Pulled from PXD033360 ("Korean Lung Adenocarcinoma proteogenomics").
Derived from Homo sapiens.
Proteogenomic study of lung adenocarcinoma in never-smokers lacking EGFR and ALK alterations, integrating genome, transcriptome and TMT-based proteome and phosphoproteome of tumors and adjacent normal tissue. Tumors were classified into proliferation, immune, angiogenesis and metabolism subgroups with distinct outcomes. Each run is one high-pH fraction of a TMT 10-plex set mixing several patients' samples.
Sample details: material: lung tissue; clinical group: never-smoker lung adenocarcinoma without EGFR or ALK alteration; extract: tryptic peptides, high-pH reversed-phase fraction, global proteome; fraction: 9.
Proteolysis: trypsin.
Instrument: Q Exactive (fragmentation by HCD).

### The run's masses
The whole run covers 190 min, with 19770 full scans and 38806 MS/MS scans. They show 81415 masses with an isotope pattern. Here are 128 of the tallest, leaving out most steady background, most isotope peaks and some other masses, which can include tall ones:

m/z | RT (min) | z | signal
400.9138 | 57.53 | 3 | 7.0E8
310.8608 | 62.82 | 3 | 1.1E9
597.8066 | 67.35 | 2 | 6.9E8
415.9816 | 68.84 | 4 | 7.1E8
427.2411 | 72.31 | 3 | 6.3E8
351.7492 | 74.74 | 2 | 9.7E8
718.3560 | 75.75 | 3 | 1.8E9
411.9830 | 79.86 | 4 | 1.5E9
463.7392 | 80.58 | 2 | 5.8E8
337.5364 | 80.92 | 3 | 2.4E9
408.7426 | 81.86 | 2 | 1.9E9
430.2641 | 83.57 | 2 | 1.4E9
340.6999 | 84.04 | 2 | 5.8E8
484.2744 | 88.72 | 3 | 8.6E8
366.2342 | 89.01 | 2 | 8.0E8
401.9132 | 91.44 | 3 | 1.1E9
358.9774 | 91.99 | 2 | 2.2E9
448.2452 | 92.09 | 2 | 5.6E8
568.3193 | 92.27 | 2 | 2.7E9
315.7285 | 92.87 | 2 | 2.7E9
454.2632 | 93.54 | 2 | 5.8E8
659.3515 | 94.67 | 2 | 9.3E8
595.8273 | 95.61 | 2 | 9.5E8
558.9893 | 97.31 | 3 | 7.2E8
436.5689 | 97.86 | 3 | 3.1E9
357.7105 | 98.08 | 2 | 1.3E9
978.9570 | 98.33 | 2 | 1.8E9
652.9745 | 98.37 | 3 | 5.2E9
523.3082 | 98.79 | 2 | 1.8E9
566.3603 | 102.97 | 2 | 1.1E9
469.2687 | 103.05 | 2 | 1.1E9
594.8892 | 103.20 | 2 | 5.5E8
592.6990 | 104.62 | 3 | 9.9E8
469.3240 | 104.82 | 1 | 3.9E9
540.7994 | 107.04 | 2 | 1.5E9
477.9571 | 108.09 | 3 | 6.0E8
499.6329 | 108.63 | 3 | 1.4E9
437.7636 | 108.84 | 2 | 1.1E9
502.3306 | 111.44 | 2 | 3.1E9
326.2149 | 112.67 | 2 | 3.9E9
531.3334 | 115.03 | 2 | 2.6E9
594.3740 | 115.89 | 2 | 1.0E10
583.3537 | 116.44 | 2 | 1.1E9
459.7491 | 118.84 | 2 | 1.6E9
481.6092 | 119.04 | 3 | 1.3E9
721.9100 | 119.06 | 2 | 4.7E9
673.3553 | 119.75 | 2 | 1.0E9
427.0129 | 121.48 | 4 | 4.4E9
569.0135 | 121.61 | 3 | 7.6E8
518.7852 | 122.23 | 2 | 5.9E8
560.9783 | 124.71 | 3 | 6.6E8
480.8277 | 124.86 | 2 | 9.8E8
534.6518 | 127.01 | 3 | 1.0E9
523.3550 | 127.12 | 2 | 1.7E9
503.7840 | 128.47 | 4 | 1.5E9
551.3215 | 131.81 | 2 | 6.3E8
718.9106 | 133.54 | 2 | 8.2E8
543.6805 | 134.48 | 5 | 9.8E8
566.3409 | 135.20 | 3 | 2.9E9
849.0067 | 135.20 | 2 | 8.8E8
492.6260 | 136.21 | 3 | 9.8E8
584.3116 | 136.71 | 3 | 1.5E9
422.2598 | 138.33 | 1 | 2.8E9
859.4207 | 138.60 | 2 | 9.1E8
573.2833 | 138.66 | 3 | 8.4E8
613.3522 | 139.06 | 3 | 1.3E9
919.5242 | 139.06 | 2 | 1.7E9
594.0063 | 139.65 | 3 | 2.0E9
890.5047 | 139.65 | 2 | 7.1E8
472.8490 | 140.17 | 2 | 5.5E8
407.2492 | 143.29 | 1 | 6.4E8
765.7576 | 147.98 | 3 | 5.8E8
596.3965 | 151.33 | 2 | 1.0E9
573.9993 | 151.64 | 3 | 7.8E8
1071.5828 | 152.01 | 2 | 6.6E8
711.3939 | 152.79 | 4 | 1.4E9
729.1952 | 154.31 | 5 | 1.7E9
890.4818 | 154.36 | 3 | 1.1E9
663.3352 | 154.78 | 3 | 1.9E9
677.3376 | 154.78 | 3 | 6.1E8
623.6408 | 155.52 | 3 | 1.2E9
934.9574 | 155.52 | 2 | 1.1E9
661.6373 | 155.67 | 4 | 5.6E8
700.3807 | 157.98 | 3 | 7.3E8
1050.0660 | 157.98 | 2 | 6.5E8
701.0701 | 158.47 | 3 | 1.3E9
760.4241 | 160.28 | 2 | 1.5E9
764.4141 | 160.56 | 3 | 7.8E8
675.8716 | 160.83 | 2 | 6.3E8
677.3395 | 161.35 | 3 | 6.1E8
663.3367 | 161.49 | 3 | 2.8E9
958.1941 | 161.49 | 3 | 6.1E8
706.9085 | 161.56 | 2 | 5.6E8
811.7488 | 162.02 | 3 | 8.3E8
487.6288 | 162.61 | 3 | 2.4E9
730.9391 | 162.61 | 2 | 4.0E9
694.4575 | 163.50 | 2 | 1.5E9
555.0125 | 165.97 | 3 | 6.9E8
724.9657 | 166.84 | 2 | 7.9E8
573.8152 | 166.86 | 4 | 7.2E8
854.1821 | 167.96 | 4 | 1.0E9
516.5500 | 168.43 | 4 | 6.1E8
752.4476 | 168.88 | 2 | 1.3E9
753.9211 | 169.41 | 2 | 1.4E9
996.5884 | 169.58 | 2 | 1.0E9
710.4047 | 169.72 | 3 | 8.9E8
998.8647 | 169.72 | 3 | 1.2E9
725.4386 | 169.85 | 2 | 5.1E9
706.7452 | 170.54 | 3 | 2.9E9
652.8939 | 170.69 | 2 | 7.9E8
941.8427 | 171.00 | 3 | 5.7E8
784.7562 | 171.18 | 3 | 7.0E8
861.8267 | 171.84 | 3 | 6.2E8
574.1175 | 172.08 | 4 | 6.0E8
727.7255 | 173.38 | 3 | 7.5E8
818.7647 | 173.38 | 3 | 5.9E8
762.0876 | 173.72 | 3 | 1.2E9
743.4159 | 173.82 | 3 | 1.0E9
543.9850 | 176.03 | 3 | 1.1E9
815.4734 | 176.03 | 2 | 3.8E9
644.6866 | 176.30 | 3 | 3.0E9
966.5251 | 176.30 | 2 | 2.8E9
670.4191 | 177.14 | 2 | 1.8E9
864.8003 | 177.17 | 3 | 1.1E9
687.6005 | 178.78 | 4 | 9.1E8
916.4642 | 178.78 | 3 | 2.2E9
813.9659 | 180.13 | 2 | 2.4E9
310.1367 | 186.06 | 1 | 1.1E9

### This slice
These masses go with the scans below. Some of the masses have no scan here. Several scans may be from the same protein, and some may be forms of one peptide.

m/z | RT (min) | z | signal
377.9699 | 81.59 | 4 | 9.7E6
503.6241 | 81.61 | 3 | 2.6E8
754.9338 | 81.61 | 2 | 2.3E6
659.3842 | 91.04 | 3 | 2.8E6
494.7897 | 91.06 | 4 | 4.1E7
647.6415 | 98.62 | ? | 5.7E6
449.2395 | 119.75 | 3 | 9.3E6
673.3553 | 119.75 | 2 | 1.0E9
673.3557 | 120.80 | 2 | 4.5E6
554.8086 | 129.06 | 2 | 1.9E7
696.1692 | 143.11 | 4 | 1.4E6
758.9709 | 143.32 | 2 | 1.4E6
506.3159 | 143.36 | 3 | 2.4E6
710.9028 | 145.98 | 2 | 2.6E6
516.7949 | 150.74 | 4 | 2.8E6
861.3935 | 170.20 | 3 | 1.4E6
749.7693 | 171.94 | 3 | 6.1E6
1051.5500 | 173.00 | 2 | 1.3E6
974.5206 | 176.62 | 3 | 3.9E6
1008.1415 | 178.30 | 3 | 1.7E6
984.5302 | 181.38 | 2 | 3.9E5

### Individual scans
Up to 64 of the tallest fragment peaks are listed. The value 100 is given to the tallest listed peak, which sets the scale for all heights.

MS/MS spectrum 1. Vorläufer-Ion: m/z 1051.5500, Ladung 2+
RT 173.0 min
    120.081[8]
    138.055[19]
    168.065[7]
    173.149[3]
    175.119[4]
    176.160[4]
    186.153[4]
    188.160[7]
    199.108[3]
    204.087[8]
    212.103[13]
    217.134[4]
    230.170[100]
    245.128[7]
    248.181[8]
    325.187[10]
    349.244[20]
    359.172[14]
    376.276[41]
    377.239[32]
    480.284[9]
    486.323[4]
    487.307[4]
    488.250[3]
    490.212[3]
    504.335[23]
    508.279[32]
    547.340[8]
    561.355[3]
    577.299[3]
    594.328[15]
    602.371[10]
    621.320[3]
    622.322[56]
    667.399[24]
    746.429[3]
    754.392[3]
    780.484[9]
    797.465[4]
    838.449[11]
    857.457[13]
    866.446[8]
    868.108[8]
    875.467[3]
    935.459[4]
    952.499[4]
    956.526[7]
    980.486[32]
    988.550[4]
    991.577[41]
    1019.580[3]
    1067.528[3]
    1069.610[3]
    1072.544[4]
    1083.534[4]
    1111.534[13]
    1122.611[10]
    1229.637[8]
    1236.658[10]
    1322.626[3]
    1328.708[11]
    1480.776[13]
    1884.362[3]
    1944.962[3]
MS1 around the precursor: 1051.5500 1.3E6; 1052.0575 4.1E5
Proposed sequence: [TMT6plex]-FMNPFNMPNLYQK[TMT6plex] (very strong)
Peak annotations: intact tag 230.170 | b3 622.322 | y6 991.577 | y1 376.276 | b1 377.239 | b6 980.486 | b2 508.279 | y3 667.399 | y2 504.335 | a1 349.244 | a3 594.328 | int. NPF 359.172 | b7 1111.534 | y10 1480.776 | int. NP 212.103 | a5 838.449 | y7 1122.611 | int. PNL 325.187 | y8 1236.658 | y4 780.484 | a2 480.284 | imm. F 120.081 | b5 866.446 | int. PF 245.128 | int. PF-CO 217.134 | y2-NH3 487.307 | y2-H2O 486.323 | a7 1083.534 | b9 1322.626 | int. PNLY 488.250 | int. MNPF 490.212

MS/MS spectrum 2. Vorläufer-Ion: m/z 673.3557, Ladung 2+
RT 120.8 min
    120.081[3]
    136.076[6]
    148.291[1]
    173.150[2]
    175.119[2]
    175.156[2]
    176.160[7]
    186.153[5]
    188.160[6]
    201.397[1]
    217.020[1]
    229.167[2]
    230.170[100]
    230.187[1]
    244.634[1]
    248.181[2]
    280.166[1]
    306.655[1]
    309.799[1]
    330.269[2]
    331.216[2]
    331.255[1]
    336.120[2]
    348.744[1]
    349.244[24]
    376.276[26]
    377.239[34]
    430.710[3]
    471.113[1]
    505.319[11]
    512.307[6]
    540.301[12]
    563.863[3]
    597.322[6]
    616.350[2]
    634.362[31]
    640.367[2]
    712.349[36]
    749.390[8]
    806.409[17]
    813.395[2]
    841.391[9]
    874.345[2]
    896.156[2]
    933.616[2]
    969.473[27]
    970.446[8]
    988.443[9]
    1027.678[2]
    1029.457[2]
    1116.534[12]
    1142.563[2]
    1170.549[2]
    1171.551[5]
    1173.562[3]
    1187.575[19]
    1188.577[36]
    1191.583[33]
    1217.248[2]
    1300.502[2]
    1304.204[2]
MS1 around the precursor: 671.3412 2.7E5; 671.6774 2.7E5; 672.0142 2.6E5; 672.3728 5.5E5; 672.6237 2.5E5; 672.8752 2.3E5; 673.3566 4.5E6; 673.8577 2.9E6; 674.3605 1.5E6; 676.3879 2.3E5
Proposed sequence: [TMT6plex]-FYGDEEK[TMT6plex] (very strong)
Peak annotations: intact tag 230.170 | b4 712.349 | b1 377.239 | y3 634.362 | y6 969.473 | y1 376.276 | a1 349.244 | y5 806.409 | b2 540.301 | y2 505.319 | b5 841.391 | y4 749.390 | imm. Y 136.076 | b3 597.322 | a2 512.307 | imm. F 120.081 | a5 813.395 | y3-H2O 616.350 | int. YGD 336.120

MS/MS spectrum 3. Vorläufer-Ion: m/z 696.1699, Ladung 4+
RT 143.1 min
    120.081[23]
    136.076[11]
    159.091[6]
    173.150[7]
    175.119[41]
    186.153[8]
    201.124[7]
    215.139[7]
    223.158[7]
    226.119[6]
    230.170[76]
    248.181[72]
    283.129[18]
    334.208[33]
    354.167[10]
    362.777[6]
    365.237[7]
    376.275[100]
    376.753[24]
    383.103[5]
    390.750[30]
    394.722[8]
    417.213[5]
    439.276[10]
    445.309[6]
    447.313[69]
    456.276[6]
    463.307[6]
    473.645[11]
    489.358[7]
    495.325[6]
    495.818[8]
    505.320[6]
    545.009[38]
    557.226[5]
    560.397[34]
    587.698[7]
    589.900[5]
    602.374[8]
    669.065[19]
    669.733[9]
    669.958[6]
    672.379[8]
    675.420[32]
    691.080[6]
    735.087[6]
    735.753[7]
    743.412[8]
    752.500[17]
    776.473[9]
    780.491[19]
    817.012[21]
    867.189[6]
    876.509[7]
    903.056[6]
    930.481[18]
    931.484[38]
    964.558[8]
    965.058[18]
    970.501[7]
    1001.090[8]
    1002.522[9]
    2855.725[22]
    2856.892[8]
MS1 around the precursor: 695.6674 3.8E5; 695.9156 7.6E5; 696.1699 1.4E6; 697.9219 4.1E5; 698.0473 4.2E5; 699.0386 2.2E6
Proposed sequence: [TMT6plex]-RSPPIPLAK[TMT6plex]VDATAETDLAK[TMT6plex] picked at isotope +1 (very strong)
Peak annotations: y1 376.275 | intact tag 230.170 | y2 447.313 | b11(3+) 545.009 | y3 560.397 | b4(2+) 334.208 | y4 675.420 | b5(2+) 390.750 | b11(2+) 817.012 | b15(3+) 669.065 | b5 780.491 | a5 752.500 | b9(3+) 473.645 | b6(2+) 439.276 | y5 776.473 | y15(2+) 1001.090 | b7(2+) 495.818 | b13(3+) 602.374 | b2-NH3 456.276 | a2 445.309 | b13(2+) 903.056

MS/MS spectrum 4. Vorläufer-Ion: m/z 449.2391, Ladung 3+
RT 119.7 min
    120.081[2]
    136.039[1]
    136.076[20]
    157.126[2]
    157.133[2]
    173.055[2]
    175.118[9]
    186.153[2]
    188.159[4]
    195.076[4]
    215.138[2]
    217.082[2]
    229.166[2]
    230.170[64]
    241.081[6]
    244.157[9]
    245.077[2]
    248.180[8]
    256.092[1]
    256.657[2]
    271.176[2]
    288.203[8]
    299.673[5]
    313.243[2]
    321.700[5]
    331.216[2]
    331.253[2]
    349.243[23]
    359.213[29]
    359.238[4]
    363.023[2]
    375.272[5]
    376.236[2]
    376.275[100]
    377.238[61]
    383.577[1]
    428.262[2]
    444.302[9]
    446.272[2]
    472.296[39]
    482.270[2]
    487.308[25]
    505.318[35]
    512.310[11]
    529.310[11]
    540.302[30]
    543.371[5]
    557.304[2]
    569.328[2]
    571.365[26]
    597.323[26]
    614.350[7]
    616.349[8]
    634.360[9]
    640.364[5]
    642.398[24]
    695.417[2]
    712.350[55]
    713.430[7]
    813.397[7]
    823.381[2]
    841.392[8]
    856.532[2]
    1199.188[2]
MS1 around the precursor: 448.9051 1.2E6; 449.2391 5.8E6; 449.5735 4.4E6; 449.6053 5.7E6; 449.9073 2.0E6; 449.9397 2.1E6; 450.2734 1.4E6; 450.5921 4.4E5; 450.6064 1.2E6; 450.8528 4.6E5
The same neutral mass as scan 2, in a different charge state. Shared peaks include scan 2's b1, b2, b3, b4, b5, y1, y2 and y3.
Proposed sequence: [TMT6plex]-FYGDEEK[TMT6plex] (very strong)
Peak annotations: y1 376.275 | intact tag 230.170 | b1 377.238 | b4 712.350 | y2 505.318 | b2 540.302 | b3 597.323 | y2-H2O 487.308 | a1 349.243 | imm. Y 136.076 | a2 512.310 | y3 634.360 | y2-H2O(2+) 244.157 | y3-H2O 616.349 | b5 841.392 | a5 813.397 | int. DE 245.077 | int. DE-CO 217.082 | int. GD 173.055 | b5-H2O 823.381 | a3 569.328 | imm. F 120.081

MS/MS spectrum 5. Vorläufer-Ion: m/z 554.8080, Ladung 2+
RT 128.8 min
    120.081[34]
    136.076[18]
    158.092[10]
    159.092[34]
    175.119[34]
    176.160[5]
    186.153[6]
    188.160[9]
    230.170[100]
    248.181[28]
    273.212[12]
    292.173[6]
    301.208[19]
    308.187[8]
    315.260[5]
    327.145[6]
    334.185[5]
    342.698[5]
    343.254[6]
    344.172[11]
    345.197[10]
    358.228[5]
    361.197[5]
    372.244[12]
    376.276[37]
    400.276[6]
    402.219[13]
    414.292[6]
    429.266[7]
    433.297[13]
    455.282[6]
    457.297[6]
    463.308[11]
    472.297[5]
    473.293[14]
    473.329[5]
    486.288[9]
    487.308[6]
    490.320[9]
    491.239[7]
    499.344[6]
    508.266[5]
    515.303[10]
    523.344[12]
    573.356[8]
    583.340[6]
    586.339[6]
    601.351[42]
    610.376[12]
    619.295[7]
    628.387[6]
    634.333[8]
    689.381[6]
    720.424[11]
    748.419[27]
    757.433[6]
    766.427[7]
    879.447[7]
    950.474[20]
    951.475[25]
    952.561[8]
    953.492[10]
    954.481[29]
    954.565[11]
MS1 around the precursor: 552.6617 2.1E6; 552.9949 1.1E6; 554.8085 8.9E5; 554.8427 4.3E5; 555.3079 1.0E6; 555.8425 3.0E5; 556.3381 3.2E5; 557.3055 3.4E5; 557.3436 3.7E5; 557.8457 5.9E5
Proposed sequence: [TMT6plex]-AATQFWR (very strong)
Peak annotations: intact tag 230.170 | b4 601.351 | y1 175.119 | imm. W 159.092 | imm. F 120.081 | b5 748.419 | b1 301.208 | b3 473.293 | a1 273.212 | b2 372.244 | y2-NH3 344.172 | a5 720.424 | y1-NH3 158.092 | a4 573.356 | y4-NH3 619.295 | y3-NH3 491.239 | b3-H2O 455.282 | b4-H2O 583.340 | y2 361.197 | y3 508.266

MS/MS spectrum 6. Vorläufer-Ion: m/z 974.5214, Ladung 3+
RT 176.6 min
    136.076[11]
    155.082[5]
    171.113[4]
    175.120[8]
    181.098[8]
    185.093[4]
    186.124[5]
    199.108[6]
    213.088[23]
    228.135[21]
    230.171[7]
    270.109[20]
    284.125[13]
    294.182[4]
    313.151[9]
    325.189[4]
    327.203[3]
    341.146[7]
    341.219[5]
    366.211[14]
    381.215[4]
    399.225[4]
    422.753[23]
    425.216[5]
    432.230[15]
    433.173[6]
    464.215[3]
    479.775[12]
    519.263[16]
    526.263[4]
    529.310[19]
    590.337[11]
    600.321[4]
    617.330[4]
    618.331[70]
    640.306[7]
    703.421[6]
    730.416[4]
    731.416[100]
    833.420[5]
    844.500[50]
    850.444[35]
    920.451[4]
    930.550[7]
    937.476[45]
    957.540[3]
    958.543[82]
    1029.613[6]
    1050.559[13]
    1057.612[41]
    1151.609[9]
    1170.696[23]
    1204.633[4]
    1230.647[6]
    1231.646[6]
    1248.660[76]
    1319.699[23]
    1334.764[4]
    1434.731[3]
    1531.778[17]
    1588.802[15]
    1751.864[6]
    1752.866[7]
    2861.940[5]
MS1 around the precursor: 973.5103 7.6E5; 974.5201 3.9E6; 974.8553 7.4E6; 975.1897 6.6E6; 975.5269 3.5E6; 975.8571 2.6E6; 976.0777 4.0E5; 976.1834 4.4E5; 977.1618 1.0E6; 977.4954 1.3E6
Proposed sequence: [TMT6plex]-SDSVILNVLYGPDAPTISPLNTSYR (very strong)
Peak annotations: b5 731.416 | b7 958.543 | y11 1248.660 | b4 618.331 | b6 844.500 | y8 937.476 | b8 1057.612 | y7 850.444 | y12 1319.699 | int. PD 213.088 | b9 1170.696 | int. LN 228.135 | int. GPD 270.109 | y14 1531.778 | b3 519.263 | b2 432.230 | y15 1588.802 | int. PDA 284.125 | y9 1050.559 | a4 590.337 | imm. Y 136.076 | y10 1151.609 | y1 175.120 | int. PT-H2O 181.098 | y16 M+1 1752.866 | intact tag 230.171 | a7 930.550 | int. GPDA 341.146 | y5 640.306 | a5 703.421 | y11-NH3 1231.646 | int. PT 199.108 | int. YGPD 433.173 | a8 1029.613 | y11-H2O 1230.647 | y16 1751.864 | y3 425.216 | y7-NH3 833.420 | int. ILN 341.219 | int. GP 155.082 | y4 526.263 | int. PTIS 399.225 | y8-NH3 920.451 | int. PT-CO 171.113 | int. SP 185.093 | b4-H2O 600.321 | int. PLN 325.189 | y13 1434.731 | int. LNV 327.203

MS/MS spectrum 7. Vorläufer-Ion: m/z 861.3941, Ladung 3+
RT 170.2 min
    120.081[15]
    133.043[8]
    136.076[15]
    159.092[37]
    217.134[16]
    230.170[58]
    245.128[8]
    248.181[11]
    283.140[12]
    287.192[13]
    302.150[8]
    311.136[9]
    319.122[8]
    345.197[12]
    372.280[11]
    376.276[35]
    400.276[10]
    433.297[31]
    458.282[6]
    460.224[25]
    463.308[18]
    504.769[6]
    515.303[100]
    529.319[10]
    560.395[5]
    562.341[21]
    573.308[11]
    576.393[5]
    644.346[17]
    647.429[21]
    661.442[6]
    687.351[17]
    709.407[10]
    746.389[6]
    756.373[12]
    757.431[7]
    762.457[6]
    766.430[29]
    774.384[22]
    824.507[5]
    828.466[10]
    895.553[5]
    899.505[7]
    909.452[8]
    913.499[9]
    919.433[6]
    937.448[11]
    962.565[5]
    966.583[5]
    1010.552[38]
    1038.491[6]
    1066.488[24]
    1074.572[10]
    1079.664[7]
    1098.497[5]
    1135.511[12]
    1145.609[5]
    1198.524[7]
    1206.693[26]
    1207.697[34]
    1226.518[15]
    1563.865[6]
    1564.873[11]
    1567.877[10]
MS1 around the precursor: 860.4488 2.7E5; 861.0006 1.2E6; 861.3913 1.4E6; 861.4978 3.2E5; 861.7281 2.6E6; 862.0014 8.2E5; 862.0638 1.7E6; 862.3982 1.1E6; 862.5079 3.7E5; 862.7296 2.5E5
Proposed sequence: [TMT6plex]-DDINSYEC[Carbamidomethyl]WC[Carbamidomethyl]PFGFEGK[TMT6plex] (very strong)
Peak annotations: intact tag 230.170 | y7 1010.552 | imm. W 159.092 | y1 376.276 | y2 433.297 | y5 766.430 | b2 460.224 | b7 1066.488 | b5 774.384 | y3 562.341 | b4 687.351 | int. PF-CO 217.134 | imm. F 120.081 | imm. Y 136.076 | b8 1226.518 | b1 345.197 | b5-H2O 756.373 | b6 937.448 | b3 573.308 | y4 709.407 | y6 913.499 | a6 909.452 | int. PF 245.128 | int. PFG 302.150 | imm. C(cam) 133.043 | a8 1198.524 | a7 1038.491 | b6-H2O 919.433 | a5 746.389
Probably mixed in: [TMT6plex]-GIDPFSLDALSK[TMT6plex], charge 2, m/z 861.00; its peaks: b2 400.276 | y2 463.308 | b3 515.303 | y3 576.393 | y4 647.429 | y5 762.457 | b8 1074.572 | b9 1145.609 | y9 1206.693

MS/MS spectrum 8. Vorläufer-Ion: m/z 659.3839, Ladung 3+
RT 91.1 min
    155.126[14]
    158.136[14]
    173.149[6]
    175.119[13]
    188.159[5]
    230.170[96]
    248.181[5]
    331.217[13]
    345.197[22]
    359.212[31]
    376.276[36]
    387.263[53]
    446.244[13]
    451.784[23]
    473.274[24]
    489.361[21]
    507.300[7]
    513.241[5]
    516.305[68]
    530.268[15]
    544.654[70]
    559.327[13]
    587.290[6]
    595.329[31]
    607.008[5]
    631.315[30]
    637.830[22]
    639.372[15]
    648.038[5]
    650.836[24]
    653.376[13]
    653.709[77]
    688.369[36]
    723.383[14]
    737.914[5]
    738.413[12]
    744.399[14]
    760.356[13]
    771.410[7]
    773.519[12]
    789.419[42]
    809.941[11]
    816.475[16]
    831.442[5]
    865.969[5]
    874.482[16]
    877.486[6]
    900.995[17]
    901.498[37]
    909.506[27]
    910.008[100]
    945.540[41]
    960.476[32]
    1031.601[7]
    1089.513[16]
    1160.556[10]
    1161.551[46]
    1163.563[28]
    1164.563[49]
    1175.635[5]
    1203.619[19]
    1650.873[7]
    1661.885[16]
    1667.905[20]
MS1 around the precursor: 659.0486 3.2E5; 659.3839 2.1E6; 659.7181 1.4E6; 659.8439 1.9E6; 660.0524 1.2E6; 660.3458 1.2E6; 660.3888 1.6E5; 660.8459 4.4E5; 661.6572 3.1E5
Proposed sequence: [TMT6plex]-DK[TMT6plex]QDEEQRLK[TMT6plex] (very strong)
Peak annotations: intact tag 230.170 | precursor-NH3(3+) 653.709 | y9(3+) 544.654 | y6(2+) 516.305 | y4(2+) 387.263 | b4 945.540 | y1 376.276 | b4(2+) 473.274 | y5(2+) 451.784 | b1 345.197 | y2 489.361 | b6 1203.619 | y9(2+) 816.475 | b8(2+) 744.399 | precursor-H2O(3+) 653.376 | y4 773.519 | y6 1031.601 | y6-H2O(2+) 507.300 | a6 1175.635

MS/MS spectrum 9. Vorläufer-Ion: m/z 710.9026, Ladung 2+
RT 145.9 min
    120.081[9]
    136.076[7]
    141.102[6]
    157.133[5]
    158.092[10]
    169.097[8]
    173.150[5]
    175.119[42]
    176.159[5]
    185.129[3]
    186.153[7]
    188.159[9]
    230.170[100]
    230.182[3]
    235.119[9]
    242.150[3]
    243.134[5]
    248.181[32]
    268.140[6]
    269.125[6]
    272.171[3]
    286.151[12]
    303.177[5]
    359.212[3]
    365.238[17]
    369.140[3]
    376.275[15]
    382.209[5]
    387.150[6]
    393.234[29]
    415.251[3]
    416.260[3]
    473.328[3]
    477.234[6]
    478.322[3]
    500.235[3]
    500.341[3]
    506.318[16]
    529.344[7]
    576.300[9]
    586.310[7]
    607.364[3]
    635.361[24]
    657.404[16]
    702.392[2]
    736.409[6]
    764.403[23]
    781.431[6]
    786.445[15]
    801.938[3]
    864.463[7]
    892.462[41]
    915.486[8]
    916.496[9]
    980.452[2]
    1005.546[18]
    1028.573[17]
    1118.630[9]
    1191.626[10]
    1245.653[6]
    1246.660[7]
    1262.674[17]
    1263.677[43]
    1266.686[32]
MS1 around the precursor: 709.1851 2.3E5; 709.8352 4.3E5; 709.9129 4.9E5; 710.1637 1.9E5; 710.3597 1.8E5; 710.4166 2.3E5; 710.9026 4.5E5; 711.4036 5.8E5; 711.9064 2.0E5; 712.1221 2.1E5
Proposed sequence: [TMT6plex]-YIEEQLLQR (very strong)
Peak annotations: intact tag 230.170 | y1 175.119 | b5 892.462 | b1 393.234 | b3 635.361 | b4 764.403 | b6 1005.546 | y8 1028.573 | a1 365.238 | b2 506.318 | y5 657.404 | y6 786.445 | y2-NH3 286.151 | y1-NH3 158.092 | y7 M+1 916.496 | b7 1118.630 | y7 915.486 | imm. Y 136.076 | a5 864.463 | y4 529.344 | int. EEQ 387.150 | a4 736.409 | y2 303.177 | int. IE 243.134 | int. EEQ-H2O 369.140 | int. IEEQ 500.235 | y3 416.260 | int. QL 242.150 | a3 607.364 | a2 478.322 | precursor-NH3(2+) 702.392

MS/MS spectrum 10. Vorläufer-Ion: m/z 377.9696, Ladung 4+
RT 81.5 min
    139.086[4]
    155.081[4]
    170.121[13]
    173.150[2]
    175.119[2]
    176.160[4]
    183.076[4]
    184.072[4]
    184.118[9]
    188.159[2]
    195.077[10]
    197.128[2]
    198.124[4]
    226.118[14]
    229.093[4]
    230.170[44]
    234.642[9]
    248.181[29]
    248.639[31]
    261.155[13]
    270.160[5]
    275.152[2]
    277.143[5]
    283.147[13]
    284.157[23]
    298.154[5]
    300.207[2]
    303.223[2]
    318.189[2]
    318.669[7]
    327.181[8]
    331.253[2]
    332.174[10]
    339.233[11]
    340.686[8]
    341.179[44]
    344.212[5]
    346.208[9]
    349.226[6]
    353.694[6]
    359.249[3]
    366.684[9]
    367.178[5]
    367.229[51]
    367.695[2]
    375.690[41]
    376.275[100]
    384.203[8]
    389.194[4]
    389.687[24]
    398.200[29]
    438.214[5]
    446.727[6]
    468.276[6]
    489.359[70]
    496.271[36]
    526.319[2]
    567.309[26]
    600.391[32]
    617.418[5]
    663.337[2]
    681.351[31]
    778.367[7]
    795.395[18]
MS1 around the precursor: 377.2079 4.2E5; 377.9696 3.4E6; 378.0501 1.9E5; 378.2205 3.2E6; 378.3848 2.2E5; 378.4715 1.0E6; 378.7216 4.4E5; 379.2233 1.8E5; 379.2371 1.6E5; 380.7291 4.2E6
Proposed sequence: [TMT6plex]-HEANNPQLK[TMT6plex] (very strong)
Peak annotations: y1 376.275 | y2 489.359 | b1 367.229 | intact tag 230.170 | b4(2+) 341.179 | b2 496.271 | y3-NH3 600.391 | b2(2+) 248.639 | b4 681.351 | b5(2+) 398.200 | b3 567.309 | b5-NH3(2+) 389.687 | b3(2+) 284.157 | b5 795.395 | int. PQ 226.118 | a1 339.233 | b4-H2O(2+) 332.174 | b1(2+) 184.118 | b5-NH3 778.367 | y4-NH3(2+) 349.226 | b6(2+) 446.727 | a2 468.276 | b6-NH3(2+) 438.214 | y3 617.418 | int. NN 229.093 | b5-H2O(2+) 389.194 | int. PQ-CO 198.124 | y1-NH3 359.249 | b4-H2O 663.337 | b3-H2O(2+) 275.152

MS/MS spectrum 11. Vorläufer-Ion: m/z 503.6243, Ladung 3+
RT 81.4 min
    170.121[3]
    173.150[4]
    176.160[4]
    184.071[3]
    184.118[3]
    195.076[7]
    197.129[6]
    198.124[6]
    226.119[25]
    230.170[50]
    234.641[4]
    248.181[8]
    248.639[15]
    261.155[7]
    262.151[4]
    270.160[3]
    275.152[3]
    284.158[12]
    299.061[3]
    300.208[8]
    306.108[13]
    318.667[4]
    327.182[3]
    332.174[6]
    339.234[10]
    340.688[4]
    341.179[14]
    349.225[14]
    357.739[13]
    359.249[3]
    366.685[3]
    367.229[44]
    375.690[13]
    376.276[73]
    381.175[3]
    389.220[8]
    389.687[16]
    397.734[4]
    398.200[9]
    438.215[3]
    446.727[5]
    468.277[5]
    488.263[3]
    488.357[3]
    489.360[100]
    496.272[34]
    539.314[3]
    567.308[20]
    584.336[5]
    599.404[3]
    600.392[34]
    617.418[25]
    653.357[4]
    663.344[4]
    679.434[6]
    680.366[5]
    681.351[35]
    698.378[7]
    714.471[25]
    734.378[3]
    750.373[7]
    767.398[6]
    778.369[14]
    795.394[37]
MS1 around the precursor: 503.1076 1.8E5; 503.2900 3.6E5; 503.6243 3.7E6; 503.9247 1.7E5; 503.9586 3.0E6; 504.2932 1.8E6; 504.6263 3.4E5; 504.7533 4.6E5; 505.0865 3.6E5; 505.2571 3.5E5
Same neutral mass as scan 10, in a different charge state and at about the same time. Recurring here: that scan's b4, b4(2+), b5, b5(2+), b6(2+), y1, y2 and y3.
Proposed sequence: [TMT6plex]-HEANNPQLK[TMT6plex] (very strong)
Peak annotations: y2 489.360 | y1 376.276 | intact tag 230.170 | b1 367.229 | b5 795.394 | b4 681.351 | b2 496.272 | y3-NH3 600.392 | y4 714.471 | y3 617.418 | int. PQ 226.119 | b3 567.308 | b5-NH3(2+) 389.687 | b2(2+) 248.639 | b5-NH3 778.369 | y4-NH3(2+) 349.225 | b4(2+) 341.179 | y4(2+) 357.739 | b3(2+) 284.158 | a1 339.234 | b5(2+) 398.200 | int. PQ-CO 198.124 | b4-H2O(2+) 332.174 | a5 767.398 | b6(2+) 446.727 | a2 468.277 | b4-H2O 663.344 | a4 653.357 | b1(2+) 184.118 | b6-NH3(2+) 438.215 | y3-H2O 599.404 | b3-H2O(2+) 275.152 | a3 539.314 | y1-NH3 359.249

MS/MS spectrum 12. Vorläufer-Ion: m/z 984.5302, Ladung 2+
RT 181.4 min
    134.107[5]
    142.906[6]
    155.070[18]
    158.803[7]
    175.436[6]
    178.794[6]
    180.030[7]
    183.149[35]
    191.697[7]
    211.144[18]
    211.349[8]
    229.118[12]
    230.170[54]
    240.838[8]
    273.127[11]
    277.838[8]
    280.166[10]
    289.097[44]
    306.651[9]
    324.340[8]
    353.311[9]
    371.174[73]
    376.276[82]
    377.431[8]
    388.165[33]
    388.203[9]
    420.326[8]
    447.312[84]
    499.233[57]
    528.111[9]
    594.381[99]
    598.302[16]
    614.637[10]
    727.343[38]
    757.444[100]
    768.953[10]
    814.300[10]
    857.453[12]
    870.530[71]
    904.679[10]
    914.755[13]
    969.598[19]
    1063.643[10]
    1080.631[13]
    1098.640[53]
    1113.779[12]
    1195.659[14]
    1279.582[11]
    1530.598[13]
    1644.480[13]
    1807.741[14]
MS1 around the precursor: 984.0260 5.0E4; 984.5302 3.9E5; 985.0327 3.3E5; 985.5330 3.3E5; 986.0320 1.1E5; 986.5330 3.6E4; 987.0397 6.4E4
Proposed sequence: [Acetyl]-MVPLC[Carbamidomethyl]QVEVLYFAK[TMT6plex] (very strong)
Peak annotations: y4 757.444 | y3 594.381 | y2 447.312 | y1 376.276 | int. PLC[Carbamidomethyl] 371.174 | y5 870.530 | int. PLC[Carbamidomethyl]Q 499.233 | intact tag 230.170 | y7 1098.640 | int. C[Carbamidomethyl]Q 289.097 | int. PLC[Carbamidomethyl]QVE 727.343 | int. PL-CO 183.149 | int. C[Carbamidomethyl]QV 388.165 | y6 969.598 | int. PL 211.144 | int. PLC[Carbamidomethyl]QV 598.302 | y7-H2O 1080.631 | int. VE 229.118 | b2 273.127

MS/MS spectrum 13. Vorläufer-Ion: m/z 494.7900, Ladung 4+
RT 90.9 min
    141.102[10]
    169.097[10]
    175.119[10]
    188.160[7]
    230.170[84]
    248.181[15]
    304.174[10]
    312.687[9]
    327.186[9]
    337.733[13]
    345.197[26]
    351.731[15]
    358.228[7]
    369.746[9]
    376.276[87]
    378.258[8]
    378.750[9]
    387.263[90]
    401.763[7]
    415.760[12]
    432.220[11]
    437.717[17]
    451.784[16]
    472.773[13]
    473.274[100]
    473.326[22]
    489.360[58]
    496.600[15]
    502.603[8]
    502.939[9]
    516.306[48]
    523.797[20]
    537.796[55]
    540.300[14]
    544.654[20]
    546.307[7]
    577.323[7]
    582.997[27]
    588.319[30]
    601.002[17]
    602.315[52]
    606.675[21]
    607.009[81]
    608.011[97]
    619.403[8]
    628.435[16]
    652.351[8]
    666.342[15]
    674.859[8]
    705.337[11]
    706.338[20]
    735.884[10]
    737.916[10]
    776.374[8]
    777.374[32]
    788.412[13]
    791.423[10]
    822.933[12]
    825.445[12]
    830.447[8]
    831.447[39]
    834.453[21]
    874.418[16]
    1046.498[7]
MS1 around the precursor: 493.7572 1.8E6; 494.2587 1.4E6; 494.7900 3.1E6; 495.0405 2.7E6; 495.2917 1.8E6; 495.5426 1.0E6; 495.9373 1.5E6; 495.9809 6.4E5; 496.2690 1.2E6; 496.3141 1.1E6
Same neutral mass as scan 8, in a different charge state and at about the same time. Recurring here: scan 8's b1, b4(2+), y1, y2, y4(2+), y5(2+), y6(2+) and y9(3+).
Proposed sequence: [TMT6plex]-DK[TMT6plex]QDEEQRLK[TMT6plex] (very strong)
Peak annotations: b4(2+) 473.274 | y4(2+) 387.263 | y1 376.276 | intact tag 230.170 | y2 489.360 | b5(2+) 537.796 | b6(2+) 602.315 | y6(2+) 516.306 | b1 345.197 | y9(3+) 544.654 | y5(2+) 451.784 | y3-NH3 628.435 | b8(3+) 496.600 | b2(2+) 351.731 | b7(2+) 666.342 | b3(2+) 415.760 | b8-NH3(2+) 735.884 | y4-NH3(2+) 378.750

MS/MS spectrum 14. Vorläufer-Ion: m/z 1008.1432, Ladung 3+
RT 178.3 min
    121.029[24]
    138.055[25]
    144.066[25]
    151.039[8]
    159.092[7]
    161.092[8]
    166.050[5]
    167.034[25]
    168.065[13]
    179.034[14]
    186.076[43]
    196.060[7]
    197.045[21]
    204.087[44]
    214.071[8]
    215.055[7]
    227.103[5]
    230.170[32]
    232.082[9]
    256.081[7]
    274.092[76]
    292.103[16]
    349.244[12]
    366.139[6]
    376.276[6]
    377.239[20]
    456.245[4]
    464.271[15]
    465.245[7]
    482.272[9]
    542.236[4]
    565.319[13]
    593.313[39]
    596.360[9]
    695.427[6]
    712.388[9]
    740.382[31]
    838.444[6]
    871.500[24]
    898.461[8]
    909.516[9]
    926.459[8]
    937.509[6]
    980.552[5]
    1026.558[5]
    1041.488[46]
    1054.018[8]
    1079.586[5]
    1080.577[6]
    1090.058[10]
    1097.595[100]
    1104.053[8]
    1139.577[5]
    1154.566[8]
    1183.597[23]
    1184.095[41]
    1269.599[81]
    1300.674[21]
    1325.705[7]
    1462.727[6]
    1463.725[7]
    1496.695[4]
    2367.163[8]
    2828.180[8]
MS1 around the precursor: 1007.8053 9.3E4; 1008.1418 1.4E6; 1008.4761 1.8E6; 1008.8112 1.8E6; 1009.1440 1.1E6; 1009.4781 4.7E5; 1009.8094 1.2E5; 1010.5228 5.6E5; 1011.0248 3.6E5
Proposed sequence: [TMT6plex]-FSEFWDLDPEVRPTSAVAA with O-linked sugar of composition HexNAc1Hex1NeuAc1 (+656.228 Da); the site is not settled (strong)
Peak annotations: y11 1097.595 | b8 1269.599 | ox NeuAc-H2O 274.092 | b6 1041.488 | ox HexNAc 204.087 | ox HexNAc-H2O 186.076 | Y0(2+) M+1 1184.095 | b3 593.313 | intact tag 230.170 | b4 740.382 | ox HexNAc fragment 138.055 | ox HexNAc fragment 144.066 | y9 871.500 | Y0(2+) 1183.597 | b1 377.239 | ox NeuAc 292.103 | b2 464.271 | ox HexNAc-2H2O 168.065 | a3 565.319 | a1 349.244 | a4 712.388 | int. PEVR 482.272 | b5 926.459 | b7 1154.566 | b16(2+) 1054.018 | a5 898.461 | y2 161.092 | imm. W 159.092 | y13 1325.705 | y11-NH3 1080.577 | ox HexHexNAc 366.139 | int. PE 227.103 | y11-H2O 1079.586 | int. PTSAV 456.245

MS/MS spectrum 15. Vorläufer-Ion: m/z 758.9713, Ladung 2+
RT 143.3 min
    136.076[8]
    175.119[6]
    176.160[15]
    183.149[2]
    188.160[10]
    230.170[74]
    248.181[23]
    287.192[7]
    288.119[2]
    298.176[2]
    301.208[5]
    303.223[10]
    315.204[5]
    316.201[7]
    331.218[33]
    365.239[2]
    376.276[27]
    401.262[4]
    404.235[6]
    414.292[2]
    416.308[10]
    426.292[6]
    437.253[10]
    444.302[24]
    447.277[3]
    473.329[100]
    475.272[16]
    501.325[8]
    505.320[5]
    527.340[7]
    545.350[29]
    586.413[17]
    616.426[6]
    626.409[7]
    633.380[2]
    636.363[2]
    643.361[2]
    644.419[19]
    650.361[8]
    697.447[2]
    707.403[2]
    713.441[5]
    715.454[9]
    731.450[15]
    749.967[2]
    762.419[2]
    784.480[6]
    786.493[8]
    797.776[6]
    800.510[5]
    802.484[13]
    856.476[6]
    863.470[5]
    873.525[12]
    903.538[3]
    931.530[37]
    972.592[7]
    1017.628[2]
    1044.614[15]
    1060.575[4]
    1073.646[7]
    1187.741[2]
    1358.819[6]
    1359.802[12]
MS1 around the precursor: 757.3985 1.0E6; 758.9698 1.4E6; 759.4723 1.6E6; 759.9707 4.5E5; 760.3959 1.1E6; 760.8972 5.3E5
Proposed sequence: [TMT6plex]-TITVSAELPK[TMT6plex] (very strong)
Peak annotations: y2 473.329 | intact tag 230.170 | b7 931.530 | b1 331.218 | b3 545.350 | y1 376.276 | b2 444.302 | b4 644.419 | y3 586.413 | b5 731.450 | b8 1044.614 | b6 802.484 | y6 873.525 | a1 303.223 | a2 416.308 | y4 715.454 | y5 786.493 | b4-H2O 626.409 | b3-H2O 527.340 | y7 972.592 | y8 1073.646 | a4 616.426 | b6-H2O 784.480 | b2-H2O 426.292 | b5-H2O 713.441 | a7 903.538 | precursor-H2O(2+) 749.967 | int. SAE 288.119 | y4-H2O 697.447

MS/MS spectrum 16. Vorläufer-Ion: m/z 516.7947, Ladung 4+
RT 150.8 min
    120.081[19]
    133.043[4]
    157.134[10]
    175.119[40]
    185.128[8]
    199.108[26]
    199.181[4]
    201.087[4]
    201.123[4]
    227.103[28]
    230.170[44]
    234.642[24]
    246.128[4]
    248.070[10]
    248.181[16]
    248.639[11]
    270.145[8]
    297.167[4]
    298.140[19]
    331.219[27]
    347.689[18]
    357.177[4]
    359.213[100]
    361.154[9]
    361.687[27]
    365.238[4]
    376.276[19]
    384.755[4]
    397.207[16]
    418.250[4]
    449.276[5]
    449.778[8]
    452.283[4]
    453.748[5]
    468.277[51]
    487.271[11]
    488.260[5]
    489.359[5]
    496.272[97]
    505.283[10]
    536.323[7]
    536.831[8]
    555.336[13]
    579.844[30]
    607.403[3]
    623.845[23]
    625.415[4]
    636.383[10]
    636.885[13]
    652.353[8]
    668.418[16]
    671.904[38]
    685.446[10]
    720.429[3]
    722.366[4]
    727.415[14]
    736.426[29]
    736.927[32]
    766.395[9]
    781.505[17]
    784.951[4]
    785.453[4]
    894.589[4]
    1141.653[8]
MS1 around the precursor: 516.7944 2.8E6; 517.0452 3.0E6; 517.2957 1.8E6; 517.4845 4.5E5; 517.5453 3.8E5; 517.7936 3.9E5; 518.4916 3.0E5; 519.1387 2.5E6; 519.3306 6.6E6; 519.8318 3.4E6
Proposed sequence: [TMT6plex]-EHPEALSC[Carbamidomethyl]LLLQLRR (very strong)
Peak annotations: b1 359.213 | b2 496.272 | a2 468.277 | intact tag 230.170 | y1 175.119 | y11(2+) 671.904 | y12(2+) M+1 736.927 | y9(2+) 579.844 | y12(2+) 736.426 | int. PE 227.103 | y2 331.219 | b4(2+) 361.687 | int. PE-CO 199.108 | int. PEA 298.140 | y6-NH3 781.505 | y5-NH3 668.418 | b5(2+) 397.207 | y12-H2O(2+) 727.415 | y10(2+) M+1 636.885 | y4-NH3 555.336 | b2(2+) 248.639 | int. SC[Carbamidomethyl] 248.070 | y10(2+) 636.383 | int. AL-CO 157.134 | y5 685.446 | int. LSC[Carbamidomethyl] 361.154 | int. AL 185.128 | y9-NH3 1141.653 | y8(2+) 536.323 | b6(2+) 453.748 | b7-H2O(2+) 488.260 | b3(2+) 297.167 | y13(2+) M+1 785.453 | int. LS 201.123 | b4 722.366 | y7-NH3 894.589 | imm. C(cam) 133.043 | int. EA 201.087 | y13(2+) 784.951

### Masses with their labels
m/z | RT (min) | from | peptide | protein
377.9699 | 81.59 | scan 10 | [TMT6plex]-HEANNPQLK[TMT6plex] | STIP1
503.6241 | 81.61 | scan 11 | [TMT6plex]-HEANNPQLK[TMT6plex] | STIP1
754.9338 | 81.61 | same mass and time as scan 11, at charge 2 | [TMT6plex]-HEANNPQLK[TMT6plex] | STIP1
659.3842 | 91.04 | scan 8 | [TMT6plex]-DK[TMT6plex]QDEEQRLK[TMT6plex] | CALR
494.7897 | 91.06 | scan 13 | [TMT6plex]-DK[TMT6plex]QDEEQRLK[TMT6plex] | CALR
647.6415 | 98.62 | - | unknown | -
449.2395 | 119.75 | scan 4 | [TMT6plex]-FYGDEEK[TMT6plex] | CALR
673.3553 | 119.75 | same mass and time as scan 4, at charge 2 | [TMT6plex]-FYGDEEK[TMT6plex] | CALR
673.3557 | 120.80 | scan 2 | [TMT6plex]-FYGDEEK[TMT6plex] | CALR
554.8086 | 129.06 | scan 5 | [TMT6plex]-AATQFWR | PDIA4
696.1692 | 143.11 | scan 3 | [TMT6plex]-RSPPIPLAK[TMT6plex]VDATAETDLAK[TMT6plex] picked at isotope +1 | PDIA4
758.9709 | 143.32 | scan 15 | [TMT6plex]-TITVSAELPK[TMT6plex] | CEACAM5
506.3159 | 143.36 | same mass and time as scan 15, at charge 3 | [TMT6plex]-TITVSAELPK[TMT6plex] | CEACAM5
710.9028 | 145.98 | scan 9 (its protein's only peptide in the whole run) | [TMT6plex]-YIEEQLLQR | ARL2BP (rests on one peptide)
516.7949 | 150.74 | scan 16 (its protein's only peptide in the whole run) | [TMT6plex]-EHPEALSC[Carbamidomethyl]LLLQLRR | INTS3 (rests on one peptide)
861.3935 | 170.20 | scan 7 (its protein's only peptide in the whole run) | [TMT6plex]-DDINSYEC[Carbamidomethyl]WC[Carbamidomethyl]PFGFEGK[TMT6plex] | F9 (rests on one peptide)
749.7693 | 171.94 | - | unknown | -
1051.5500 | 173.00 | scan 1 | [TMT6plex]-FMNPFNMPNLYQK[TMT6plex] | STIP1
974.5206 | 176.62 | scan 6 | [TMT6plex]-SDSVILNVLYGPDAPTISPLNTSYR | CEACAM5
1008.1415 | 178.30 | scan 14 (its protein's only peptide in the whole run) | [TMT6plex]-FSEFWDLDPEVRPTSAVAA with O-linked sugar of composition HexNAc1Hex1NeuAc1 (+656.228 Da); the site is not settled | APOC3 (rests on one peptide)
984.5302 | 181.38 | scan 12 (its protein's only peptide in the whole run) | [Acetyl]-MVPLC[Carbamidomethyl]QVEVLYFAK[TMT6plex] | MOCS2 (rests on one peptide)

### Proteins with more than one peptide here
- Scans 1, 10 and 11: 2 peptides of Stress-induced-phosphoprotein 1 (STIP1, P31948). These scans cover residues 101-109 and 124-136 of its 543 residues.
- Scans 2, 4, 8 and 13: 2 peptides of Calreticulin (CALR, P27797). These scans cover residues 56-62 and 359-368 of its 417 residues.
- Scans 3 and 5: 2 peptides of Protein disulfide-isomerase A4 (PDIA4, P13667). These scans cover residues 226-245 and 429-435 of its 645 residues.
- Scans 6 and 15: 2 peptides of Cell adhesion molecule CEACAM5 (CEACAM5, P06731). These scans cover residues 226-250 and 493-502 of its 702 residues.